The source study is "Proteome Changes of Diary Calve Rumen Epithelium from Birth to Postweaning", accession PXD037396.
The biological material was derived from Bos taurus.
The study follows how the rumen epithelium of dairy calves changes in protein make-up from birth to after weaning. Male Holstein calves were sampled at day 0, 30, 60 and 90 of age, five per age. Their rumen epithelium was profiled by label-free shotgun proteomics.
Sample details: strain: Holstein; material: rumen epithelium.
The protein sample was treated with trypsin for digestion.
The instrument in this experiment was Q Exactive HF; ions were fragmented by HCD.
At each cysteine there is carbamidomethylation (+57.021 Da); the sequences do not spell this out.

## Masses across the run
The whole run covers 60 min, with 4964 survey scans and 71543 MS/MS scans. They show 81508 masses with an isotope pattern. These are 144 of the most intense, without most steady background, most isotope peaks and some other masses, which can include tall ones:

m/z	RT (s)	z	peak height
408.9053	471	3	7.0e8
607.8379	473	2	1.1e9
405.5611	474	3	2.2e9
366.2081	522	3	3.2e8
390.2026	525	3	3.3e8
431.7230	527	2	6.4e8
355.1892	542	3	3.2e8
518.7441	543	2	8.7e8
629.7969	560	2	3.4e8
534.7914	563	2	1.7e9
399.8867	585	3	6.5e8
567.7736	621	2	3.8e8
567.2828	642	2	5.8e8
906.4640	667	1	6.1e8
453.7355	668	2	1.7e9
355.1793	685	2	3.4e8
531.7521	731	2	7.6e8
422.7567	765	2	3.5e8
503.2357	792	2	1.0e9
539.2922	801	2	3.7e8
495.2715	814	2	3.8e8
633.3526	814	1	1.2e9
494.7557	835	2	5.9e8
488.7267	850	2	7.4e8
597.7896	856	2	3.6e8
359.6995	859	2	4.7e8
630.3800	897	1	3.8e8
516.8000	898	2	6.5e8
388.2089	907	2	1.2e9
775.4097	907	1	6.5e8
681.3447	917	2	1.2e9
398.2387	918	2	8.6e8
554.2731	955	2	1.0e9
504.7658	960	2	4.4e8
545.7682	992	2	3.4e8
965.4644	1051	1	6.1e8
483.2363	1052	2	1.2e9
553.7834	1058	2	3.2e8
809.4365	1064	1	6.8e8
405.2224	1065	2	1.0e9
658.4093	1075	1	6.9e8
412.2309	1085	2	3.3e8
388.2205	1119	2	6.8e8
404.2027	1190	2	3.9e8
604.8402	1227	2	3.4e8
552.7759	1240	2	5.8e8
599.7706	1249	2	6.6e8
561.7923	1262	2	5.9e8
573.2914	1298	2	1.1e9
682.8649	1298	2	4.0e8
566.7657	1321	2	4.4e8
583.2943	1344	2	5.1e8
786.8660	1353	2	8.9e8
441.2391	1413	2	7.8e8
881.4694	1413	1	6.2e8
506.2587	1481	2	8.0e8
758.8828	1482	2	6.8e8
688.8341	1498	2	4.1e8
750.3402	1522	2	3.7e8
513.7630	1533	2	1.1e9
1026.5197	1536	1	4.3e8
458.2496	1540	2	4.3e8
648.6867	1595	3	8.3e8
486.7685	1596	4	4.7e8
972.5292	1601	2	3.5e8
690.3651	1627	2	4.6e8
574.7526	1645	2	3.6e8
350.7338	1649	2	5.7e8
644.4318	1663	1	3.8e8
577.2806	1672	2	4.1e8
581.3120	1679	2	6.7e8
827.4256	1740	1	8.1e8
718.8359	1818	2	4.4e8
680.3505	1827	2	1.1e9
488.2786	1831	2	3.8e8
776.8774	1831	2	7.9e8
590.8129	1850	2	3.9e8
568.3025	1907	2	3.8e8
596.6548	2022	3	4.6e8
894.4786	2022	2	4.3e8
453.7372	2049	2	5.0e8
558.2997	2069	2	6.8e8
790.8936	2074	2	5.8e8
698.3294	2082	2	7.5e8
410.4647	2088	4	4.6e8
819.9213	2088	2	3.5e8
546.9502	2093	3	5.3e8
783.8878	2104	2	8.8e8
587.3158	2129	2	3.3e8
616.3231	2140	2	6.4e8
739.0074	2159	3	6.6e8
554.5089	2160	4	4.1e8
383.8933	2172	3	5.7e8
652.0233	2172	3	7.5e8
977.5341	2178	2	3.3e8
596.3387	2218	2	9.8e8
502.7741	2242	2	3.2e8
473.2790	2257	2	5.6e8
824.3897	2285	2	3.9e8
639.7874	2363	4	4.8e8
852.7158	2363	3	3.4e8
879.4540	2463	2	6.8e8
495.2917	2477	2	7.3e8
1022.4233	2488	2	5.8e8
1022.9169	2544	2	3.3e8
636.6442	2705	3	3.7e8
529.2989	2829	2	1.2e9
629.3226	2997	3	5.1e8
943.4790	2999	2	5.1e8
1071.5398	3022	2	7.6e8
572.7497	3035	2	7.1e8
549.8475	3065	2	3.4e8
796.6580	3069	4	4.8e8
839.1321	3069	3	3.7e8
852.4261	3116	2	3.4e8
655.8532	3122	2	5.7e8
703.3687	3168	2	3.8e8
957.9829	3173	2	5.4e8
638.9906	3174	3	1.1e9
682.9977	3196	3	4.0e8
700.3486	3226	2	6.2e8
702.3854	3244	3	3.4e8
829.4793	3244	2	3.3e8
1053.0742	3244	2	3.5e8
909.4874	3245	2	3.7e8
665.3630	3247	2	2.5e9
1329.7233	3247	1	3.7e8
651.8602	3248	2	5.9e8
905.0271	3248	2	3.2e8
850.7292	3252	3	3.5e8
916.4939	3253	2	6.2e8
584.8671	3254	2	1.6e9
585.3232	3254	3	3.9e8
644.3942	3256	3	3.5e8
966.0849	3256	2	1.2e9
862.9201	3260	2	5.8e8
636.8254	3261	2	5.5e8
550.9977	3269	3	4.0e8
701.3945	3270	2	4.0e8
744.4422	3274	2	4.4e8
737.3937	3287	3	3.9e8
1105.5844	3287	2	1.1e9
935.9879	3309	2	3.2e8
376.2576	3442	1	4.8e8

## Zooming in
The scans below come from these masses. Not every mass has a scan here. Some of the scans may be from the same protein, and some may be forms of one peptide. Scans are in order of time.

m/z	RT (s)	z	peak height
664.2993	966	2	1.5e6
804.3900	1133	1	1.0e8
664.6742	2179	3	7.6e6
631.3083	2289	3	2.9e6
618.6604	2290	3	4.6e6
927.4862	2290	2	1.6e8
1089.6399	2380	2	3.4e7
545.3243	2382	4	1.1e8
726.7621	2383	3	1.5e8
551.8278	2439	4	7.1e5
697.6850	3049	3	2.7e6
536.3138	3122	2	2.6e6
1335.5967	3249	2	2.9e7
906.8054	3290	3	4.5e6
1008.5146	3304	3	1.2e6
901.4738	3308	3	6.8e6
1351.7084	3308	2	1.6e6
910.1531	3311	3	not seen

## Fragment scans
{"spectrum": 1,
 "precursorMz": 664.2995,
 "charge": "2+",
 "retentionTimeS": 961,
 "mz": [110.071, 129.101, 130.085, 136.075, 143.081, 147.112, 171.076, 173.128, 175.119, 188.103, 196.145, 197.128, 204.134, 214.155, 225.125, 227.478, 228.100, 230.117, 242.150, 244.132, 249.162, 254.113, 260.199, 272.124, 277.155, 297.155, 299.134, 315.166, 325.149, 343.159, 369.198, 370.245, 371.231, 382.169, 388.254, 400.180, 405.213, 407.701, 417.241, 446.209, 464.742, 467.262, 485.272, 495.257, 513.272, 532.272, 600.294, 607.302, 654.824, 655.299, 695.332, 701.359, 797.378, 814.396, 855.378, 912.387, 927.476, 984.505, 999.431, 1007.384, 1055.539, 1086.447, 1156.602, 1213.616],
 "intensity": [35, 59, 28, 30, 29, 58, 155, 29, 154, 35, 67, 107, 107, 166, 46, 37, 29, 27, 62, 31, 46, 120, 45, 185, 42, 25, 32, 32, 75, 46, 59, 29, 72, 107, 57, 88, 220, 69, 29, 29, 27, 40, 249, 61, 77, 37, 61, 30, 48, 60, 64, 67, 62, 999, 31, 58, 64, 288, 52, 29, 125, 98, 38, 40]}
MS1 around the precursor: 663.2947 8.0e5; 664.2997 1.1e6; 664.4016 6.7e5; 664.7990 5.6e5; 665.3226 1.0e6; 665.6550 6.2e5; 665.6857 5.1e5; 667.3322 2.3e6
Suggested sequence: QLSSGCYDNVGK
Assignment confidence: near certain, 99%
Peak identities:
147.112: y1
204.134: y2
417.241: y4
532.272: y5
695.332: y6
855.378: y7
912.387: y8
999.431: y9
1086.447: y10
242.150: b2
129.101: y1-H2O
130.085: y1-NH3
225.125: b2-NH3
1007.384: b9-H2O
214.155: a2
655.299: precursor-H2O++
136.075: Imm-Y

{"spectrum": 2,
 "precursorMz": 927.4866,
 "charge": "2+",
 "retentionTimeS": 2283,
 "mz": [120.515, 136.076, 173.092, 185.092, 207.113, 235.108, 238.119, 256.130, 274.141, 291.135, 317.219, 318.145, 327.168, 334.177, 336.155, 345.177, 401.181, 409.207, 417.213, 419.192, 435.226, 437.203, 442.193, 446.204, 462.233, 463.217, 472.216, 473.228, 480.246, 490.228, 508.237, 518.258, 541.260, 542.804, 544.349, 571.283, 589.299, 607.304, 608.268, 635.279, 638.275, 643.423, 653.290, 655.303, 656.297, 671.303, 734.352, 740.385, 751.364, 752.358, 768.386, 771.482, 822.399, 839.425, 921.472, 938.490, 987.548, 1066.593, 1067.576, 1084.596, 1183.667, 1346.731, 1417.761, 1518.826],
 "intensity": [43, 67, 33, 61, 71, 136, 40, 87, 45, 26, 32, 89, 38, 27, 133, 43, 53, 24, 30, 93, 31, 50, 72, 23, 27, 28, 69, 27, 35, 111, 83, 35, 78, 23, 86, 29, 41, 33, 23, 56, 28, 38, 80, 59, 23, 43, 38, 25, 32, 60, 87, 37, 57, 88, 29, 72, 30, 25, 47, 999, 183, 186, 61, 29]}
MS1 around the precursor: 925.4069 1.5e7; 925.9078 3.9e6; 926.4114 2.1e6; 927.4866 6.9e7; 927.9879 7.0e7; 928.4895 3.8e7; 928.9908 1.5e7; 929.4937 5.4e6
Suggested sequence: YATTAYVPSEQVNLAVK
Assignment confidence: near certain, 99%
Peak identities:
317.219: y3
544.349: y5
987.548: y9
1084.596: y10
542.804: y10++
1183.667: y11
1346.731: y12
1417.761: y13
1518.826: y14
235.108: b2
336.155: b3
437.203: b4
508.237: b5
671.303: b6
1066.593: y10-H2O
1067.576: y10-NH3
318.145: b3-H2O
419.192: b4-H2O
490.228: b5-H2O
653.290: b6-H2O
752.358: b7-H2O
207.113: a2
409.207: a4
480.246: a5
173.092: internal-AT
185.092: internal-PS
256.130: internal-ATT-H2O
274.141: internal-ATT
334.177: internal-AYV
345.177: internal-ATTA
435.226: internal-TAYV
442.193: internal-PSEQ
541.260: internal-PSEQV
655.303: internal-PSEQVN
136.076: Imm-Y

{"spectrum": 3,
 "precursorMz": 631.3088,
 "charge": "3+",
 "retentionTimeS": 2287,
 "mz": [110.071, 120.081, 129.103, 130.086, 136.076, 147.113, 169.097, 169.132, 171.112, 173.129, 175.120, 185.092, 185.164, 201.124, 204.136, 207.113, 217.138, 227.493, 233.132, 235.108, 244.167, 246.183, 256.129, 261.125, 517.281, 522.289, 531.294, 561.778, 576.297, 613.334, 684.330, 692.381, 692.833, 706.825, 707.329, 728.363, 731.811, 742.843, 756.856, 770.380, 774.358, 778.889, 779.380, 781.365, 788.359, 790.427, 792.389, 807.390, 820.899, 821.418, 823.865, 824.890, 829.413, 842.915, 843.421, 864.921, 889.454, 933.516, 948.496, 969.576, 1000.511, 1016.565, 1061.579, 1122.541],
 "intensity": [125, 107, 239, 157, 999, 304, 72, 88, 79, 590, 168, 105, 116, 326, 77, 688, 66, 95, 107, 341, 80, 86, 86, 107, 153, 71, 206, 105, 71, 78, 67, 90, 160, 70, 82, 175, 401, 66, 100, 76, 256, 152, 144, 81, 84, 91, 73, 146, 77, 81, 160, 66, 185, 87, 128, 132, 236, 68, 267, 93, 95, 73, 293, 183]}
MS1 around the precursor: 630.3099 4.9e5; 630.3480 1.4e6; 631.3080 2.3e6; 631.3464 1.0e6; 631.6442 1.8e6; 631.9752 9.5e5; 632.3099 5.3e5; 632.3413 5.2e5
Relative to scan 2, the neutral mass is about 37.95 Da heavier. Recurring here: that scan's b2. Moved by the same mass, divided by the ion's charge: scan 2's y10 to 1122.541, y10++ to 561.778.
Suggested sequence: YATTAYVPSEQVNLAVK plus a calcium ion in place of two protons (+37.947 Da), site not determined
Assignment confidence: very likely, 90%
Peak identities:
147.113: y1
246.183: y2
1122.541: y10
561.778: y10++
692.833: y12++
728.363: y13++
778.889: y14++
829.413: y15++
864.921: y16++
235.108: b2
770.380: b7
129.103: y1-H2O
130.086: y1-NH3
684.330: y12-NH3++
820.899: y15-NH3++
207.113: a2
136.076: Imm-Y

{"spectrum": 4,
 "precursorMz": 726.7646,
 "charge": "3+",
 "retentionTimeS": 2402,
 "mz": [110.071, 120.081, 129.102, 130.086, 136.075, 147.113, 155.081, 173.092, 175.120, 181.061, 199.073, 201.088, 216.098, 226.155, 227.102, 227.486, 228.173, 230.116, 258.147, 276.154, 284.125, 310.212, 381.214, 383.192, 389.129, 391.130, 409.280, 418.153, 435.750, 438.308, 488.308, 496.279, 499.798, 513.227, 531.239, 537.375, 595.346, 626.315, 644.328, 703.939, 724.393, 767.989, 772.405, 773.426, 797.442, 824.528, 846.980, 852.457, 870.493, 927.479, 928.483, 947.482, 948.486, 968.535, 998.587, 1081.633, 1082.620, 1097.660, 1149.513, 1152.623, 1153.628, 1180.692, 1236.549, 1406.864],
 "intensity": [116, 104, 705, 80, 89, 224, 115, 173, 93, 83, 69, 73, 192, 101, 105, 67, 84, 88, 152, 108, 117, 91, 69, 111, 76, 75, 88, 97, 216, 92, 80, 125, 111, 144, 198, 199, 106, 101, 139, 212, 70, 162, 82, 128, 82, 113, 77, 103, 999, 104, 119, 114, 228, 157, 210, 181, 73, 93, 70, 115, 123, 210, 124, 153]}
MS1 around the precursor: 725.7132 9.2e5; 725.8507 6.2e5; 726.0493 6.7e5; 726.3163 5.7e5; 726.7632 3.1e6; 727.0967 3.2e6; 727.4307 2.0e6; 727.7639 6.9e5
Suggested sequence: GGSDTLIKPVLVKPEGVLVEK
Assignment confidence: near certain, 99%
Peak identities:
147.113: y1
276.154: y2
488.308: y4
773.426: y7
870.493: y8
435.750: y8++
998.587: y9
499.798: y9++
1097.660: y10
1406.864: y13
703.939: y13++
767.989: y14++
824.528: y15++
418.153: b5
531.239: b6
644.328: b7
772.405: b8
968.535: b10
1081.633: b11
1180.692: b12
129.102: y1-H2O
130.086: y1-NH3
258.147: y2-H2O
513.227: b6-H2O
626.315: b7-H2O
852.457: b9-NH3
226.155: internal-KP
227.102: internal-PE
284.125: internal-PEG
310.212: internal-PVL
383.192: internal-PEGV
409.280: internal-PVLV
438.308: internal-IKPV
496.279: internal-PEGVL
537.375: internal-PVLVK
595.346: internal-PEGVLV

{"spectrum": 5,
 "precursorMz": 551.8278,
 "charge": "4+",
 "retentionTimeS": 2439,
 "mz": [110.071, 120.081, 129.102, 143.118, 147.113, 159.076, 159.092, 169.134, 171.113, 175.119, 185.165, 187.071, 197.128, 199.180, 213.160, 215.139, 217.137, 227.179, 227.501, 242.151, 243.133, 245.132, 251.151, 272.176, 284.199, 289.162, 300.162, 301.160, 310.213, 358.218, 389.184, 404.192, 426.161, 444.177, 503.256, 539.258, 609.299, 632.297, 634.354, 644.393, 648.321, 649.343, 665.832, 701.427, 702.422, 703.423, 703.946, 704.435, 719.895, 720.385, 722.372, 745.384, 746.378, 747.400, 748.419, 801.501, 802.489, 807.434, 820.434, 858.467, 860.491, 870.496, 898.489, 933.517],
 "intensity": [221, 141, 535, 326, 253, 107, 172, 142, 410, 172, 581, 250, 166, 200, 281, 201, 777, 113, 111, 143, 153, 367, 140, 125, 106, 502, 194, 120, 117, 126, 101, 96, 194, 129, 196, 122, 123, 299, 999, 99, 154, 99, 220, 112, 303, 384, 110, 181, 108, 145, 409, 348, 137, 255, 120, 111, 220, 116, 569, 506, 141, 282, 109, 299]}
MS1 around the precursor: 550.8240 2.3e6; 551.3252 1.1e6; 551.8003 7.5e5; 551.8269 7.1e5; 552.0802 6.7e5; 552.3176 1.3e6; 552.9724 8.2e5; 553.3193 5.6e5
Suggested sequence: [+26.0157]-GGSDTLIKPVLVKPEGVLVEK
Assignment confidence: long shot, 30%
Peak identities:
147.113: y1
644.393: y6
870.496: y8
703.946: y13++
444.177: b5
129.102: y1-H2O
426.161: b5-H2O

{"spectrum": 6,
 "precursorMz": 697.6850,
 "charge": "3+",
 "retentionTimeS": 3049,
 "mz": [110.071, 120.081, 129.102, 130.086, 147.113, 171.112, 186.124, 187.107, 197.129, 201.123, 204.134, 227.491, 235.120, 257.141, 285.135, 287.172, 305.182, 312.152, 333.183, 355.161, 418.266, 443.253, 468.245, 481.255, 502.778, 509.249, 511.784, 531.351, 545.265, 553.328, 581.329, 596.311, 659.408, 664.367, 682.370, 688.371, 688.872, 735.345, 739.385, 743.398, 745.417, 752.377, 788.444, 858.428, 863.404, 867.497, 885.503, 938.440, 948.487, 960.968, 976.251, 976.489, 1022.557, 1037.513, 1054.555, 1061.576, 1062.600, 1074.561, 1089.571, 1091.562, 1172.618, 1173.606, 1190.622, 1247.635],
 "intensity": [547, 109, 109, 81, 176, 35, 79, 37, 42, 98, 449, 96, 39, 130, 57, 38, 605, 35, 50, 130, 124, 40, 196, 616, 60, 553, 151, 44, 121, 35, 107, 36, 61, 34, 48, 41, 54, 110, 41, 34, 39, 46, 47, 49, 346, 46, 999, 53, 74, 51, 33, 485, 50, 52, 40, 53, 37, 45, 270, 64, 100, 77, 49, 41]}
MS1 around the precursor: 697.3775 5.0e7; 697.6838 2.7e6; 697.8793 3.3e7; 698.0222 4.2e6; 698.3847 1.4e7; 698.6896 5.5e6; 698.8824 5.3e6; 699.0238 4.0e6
Suggested sequence: VASESISLEVPVDVVPDSAR + a sodium ion in place of a proton (+21.982 Da) (site open)
Assignment confidence: long shot, 35%
Peak identities:
333.183: y3
545.265: y5
743.398: y7
858.428: y8
1054.555: y10
960.968: y18++
171.112: b2
938.440: b9
1037.513: b10

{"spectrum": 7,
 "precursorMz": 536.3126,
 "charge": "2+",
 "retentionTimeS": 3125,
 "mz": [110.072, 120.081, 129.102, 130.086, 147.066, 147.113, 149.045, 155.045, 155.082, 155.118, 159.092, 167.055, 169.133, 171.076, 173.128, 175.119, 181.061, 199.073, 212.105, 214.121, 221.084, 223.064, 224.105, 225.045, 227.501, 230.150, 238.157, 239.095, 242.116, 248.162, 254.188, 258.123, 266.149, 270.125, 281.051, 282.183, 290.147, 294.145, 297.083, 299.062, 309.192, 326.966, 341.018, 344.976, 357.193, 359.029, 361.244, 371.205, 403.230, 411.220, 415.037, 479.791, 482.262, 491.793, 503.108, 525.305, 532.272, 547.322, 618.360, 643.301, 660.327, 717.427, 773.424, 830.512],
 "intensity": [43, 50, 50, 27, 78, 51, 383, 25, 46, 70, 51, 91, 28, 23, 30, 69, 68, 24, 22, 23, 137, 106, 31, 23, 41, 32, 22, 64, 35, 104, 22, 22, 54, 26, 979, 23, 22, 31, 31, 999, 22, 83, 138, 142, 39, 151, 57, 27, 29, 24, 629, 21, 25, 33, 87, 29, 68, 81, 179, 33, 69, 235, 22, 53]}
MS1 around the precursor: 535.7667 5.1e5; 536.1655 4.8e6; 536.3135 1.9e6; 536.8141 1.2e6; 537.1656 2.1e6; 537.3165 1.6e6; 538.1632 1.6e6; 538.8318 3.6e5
Suggested sequence: AT[-18.0106]SIVAWLTK
Assignment confidence: likely, 65%
Not ruled out: ATS[-18.0106]IVAWLTK, long shot, 25%
Positional isomers that this scan does not fully resolve.
Peak identities under the best match:
147.113: y1
248.162: y2
361.244: y3
547.322: y4
618.360: y5
717.427: y6
830.512: y7
155.082: b2
242.116: b3
525.305: b6
129.102: y1-H2O
130.086: y1-NH3
230.150: y2-H2O
491.793: y9-H2O++
224.105: b3-H2O
214.121: a3
159.092: Imm-W

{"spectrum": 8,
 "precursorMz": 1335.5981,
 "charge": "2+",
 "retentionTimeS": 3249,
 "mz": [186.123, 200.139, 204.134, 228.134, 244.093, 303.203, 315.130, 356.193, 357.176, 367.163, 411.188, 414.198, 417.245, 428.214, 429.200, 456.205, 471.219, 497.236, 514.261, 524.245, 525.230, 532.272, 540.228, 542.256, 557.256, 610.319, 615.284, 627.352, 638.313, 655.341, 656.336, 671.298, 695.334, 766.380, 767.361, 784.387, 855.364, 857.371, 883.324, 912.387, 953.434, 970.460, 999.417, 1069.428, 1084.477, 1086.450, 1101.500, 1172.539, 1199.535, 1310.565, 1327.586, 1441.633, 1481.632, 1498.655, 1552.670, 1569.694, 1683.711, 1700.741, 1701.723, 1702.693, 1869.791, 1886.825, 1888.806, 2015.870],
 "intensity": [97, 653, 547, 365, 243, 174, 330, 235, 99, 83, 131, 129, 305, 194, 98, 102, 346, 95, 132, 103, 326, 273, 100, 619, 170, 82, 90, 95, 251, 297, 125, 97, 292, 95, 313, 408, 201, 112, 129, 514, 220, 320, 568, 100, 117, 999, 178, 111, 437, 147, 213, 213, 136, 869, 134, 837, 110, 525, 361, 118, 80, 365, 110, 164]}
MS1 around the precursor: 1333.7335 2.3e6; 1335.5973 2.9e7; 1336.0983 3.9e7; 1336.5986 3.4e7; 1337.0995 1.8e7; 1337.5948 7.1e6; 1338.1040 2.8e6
Compared with scan 1, the neutral mass is about 1342.60 Da heavier. Shared peaks include scan 1's y2, y4, y5, y6, y7, y8, y9 and y10.
Suggested sequence: NIQDALEWMAGNQLSSGCYDNVGK
Assignment confidence: near certain, 99%
Peak identities:
204.134: y2
303.203: y3
417.245: y4
532.272: y5
695.334: y6
855.364: y7
912.387: y8
999.417: y9
1086.450: y10
1199.535: y11
1327.586: y12
1441.633: y13
1498.655: y14
1569.694: y15
1700.741: y16
1886.825: y17
2015.870: y18
228.134: b2
356.193: b3
471.219: b4
542.256: b5
655.341: b6
784.387: b7
970.460: b8
1101.500: b9
1172.539: b10
186.123: y2-H2O
514.261: y5-H2O
1069.428: y10-NH3
1310.565: y12-NH3
1481.632: y14-NH3
1552.670: y15-NH3
1683.711: y16-NH3
1869.791: y17-NH3
524.245: b5-H2O
525.230: b5-NH3
638.313: b6-NH3
766.380: b7-H2O
767.361: b7-NH3
953.434: b8-NH3
1084.477: b9-NH3
200.139: a2
244.093: internal-QD
315.130: internal-QDA
357.176: internal-IQD
428.214: internal-IQDA
429.200: internal-DALE

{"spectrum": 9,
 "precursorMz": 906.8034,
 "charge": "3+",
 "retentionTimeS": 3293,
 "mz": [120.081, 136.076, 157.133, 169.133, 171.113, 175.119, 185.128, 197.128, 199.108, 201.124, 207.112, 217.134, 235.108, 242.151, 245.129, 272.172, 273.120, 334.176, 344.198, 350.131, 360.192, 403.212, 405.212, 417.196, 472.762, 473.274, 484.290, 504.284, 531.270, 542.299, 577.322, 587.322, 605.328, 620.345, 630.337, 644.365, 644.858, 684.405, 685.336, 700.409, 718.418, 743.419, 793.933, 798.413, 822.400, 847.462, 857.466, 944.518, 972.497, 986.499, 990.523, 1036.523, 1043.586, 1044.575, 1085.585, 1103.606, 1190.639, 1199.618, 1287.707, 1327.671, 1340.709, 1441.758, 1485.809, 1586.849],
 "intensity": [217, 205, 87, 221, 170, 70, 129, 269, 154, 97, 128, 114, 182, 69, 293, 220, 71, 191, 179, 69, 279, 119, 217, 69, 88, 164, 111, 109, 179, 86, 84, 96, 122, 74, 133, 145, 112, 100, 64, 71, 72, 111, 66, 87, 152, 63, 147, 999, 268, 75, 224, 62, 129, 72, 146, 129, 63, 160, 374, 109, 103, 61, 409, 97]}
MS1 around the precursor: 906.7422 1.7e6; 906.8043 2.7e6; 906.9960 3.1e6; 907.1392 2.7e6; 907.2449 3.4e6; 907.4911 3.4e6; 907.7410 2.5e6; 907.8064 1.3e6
Suggested sequence: AYVAVLGDIM[+15.9949]GTALQNLDNLVQMPR
Assignment confidence: near certain, 99%
Peak identities:
175.119: y1
272.172: y2
403.212: y3
531.270: y4
630.337: y5
743.419: y6
857.466: y7
972.497: y8
1085.585: y9
1199.618: y10
1327.671: y11
235.108: b2
334.176: b3
405.212: b4
504.284: b5
798.413: y14-NH3++
207.112: a2
136.076: Imm-Y

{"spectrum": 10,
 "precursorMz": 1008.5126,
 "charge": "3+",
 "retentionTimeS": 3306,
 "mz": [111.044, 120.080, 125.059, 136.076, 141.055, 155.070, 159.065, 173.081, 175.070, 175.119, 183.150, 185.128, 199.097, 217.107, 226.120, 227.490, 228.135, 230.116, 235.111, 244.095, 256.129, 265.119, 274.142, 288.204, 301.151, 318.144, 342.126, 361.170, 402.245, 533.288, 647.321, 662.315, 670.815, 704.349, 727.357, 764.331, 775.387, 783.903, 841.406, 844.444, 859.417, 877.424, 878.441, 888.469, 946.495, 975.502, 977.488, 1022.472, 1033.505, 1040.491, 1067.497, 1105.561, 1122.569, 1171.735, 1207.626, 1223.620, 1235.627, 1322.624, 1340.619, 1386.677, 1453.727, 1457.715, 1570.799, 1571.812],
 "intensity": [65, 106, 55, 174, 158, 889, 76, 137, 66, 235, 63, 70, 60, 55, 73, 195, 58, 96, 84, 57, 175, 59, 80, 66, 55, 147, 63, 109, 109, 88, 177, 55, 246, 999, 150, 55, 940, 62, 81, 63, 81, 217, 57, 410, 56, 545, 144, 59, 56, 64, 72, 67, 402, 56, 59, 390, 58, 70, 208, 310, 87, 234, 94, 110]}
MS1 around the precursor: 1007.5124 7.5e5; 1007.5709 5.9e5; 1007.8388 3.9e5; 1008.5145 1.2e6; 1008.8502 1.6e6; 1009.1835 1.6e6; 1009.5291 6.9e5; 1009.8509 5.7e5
Suggested sequence: SSVSSTTNLYTQALLAYTFSLAGNMNIR
Assignment confidence: near certain, 99%
Peak identities:
175.119: y1
288.204: y2
402.245: y3
533.288: y4
647.321: y5
704.349: y6
775.387: y7
888.469: y8
975.502: y9
1122.569: y10
1223.620: y11
1386.677: y12
1457.715: y13
1570.799: y14
175.070: b2
274.142: b3
361.170: b4
764.331: b8
877.424: b9
1040.491: b10
1340.619: b13
1453.727: b14
256.129: b3-H2O
859.417: b9-H2O
1022.472: b10-H2O
1322.624: b13-H2O
185.128: internal-AL
228.135: internal-NL
265.119: internal-YT
301.151: internal-TQA
120.080: Imm-F
136.076: Imm-Y
1571.812: y14 isotope

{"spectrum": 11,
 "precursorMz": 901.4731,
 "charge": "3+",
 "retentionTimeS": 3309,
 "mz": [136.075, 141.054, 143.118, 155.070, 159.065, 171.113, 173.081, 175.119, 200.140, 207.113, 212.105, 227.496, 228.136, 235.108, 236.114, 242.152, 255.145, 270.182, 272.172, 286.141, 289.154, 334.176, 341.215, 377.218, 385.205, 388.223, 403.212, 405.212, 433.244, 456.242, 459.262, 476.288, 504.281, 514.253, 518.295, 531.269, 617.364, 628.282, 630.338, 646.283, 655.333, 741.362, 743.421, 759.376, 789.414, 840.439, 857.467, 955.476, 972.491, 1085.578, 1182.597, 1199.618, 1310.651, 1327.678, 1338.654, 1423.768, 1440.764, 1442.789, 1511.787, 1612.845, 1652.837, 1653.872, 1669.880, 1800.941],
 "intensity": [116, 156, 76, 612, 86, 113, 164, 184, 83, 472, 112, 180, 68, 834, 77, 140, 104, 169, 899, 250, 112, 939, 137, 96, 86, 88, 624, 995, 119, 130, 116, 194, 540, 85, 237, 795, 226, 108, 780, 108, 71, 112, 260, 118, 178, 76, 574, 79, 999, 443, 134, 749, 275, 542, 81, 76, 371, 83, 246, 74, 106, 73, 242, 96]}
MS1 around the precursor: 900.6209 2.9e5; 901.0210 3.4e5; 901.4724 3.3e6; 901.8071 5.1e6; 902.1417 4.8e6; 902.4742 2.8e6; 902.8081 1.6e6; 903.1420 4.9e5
Relative to scan 9, the neutral mass is about 15.99 Da lighter. The peaks in common include scan 9's y4, y5, y6, y7, y8, y9, y10 and y11.
Suggested sequence: AYVAVLGDIMGTALQNLDNLVQMPR
Assignment confidence: near certain, 99%
Peak identities:
175.119: y1
272.172: y2
403.212: y3
531.269: y4
630.338: y5
743.421: y6
857.467: y7
972.491: y8
1085.578: y9
1199.618: y10
1327.678: y11
1440.764: y12
1511.787: y13
1612.845: y14
1669.880: y15
235.108: b2
334.176: b3
405.212: b4
504.281: b5
617.364: b6
789.414: b8
255.145: y2-NH3
840.439: y7-NH3
1182.597: y10-NH3
1310.651: y11-NH3
655.333: y11-H2O++
1652.837: y15-NH3
207.113: a2
377.218: a4
476.288: a5
143.118: internal-VA-CO
171.113: internal-VA
200.140: internal-NL-CO
228.136: internal-NL
270.182: internal-VAV
286.141: internal-LGD
341.215: internal-LVQ
385.205: internal-VLGD
433.244: internal-YVAV
456.242: internal-LDNL
136.075: Imm-Y

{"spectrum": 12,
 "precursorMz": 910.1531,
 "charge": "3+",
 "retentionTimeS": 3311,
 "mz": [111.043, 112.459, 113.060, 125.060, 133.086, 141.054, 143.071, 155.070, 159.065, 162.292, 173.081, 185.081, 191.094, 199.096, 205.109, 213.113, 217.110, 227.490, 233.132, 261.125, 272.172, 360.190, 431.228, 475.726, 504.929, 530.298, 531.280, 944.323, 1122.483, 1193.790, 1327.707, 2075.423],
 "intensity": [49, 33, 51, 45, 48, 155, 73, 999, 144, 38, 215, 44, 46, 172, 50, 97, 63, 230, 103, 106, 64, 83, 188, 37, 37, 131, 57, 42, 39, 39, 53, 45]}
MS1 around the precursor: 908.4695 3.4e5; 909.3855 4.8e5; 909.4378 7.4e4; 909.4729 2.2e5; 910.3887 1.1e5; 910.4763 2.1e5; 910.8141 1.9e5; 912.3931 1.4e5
Suggested sequence: [+26.0157]-AYVAVLGDIMGTALQNLDNLVQMPR
Assignment confidence: toss-up, 40%
Peak identities:
272.172: y2
531.280: y4
261.125: b2
360.190: b3
431.228: b4
530.298: b5
233.132: a2

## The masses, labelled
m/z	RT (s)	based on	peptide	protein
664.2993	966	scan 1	QLSSGCYDNVGK	A2ML1
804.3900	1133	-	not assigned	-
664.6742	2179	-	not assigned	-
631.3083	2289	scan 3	YATTAYVPSEQVNLAVK with a calcium ion in place of two protons (+37.947 Da); the site is not settled	A2ML1
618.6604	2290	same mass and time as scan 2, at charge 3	YATTAYVPSEQVNLAVK	A2ML1
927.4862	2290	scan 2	YATTAYVPSEQVNLAVK	A2ML1
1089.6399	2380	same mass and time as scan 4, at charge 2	GGSDTLIKPVLVKPEGVLVEK	A2ML1
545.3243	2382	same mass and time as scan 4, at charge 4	GGSDTLIKPVLVKPEGVLVEK	A2ML1
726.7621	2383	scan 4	GGSDTLIKPVLVKPEGVLVEK	A2ML1
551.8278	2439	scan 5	[+26.0157]-GGSDTLIKPVLVKPEGVLVEK (only a guess)	A2ML1, if the peptide is right
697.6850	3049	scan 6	VASESISLEVPVDVVPDSAR + a sodium ion in place of a proton (+21.982 Da) (site open) (only a guess)	A2ML1, if the peptide is right
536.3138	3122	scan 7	AT[-18.0106]SIVAWLTK (site uncertain)	A2ML1
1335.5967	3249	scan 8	NIQDALEWMAGNQLSSGCYDNVGK	A2ML1
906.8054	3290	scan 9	AYVAVLGDIM[+15.9949]GTALQNLDNLVQMPR	A2ML1
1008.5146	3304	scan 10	SSVSSTTNLYTQALLAYTFSLAGNMNIR	A2ML1
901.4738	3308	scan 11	AYVAVLGDIMGTALQNLDNLVQMPR	A2ML1
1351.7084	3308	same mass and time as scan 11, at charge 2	AYVAVLGDIMGTALQNLDNLVQMPR	A2ML1
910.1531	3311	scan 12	[+26.0157]-AYVAVLGDIMGTALQNLDNLVQMPR (only a guess)	A2ML1, if the peptide is right

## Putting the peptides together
- Scans 1, 2, 3, 4, 7, 8, 9, 10 and 11: 7 peptides of Alpha-2-macroglobulin like 1 (A2ML1, F1MB32). These scans cover residues 896-916, 948-972, 1062-1085, 1130-1157, 1222-1231 and 1255-1271 of its 1458 residues. Scans 5, 6 and 12 may belong here too.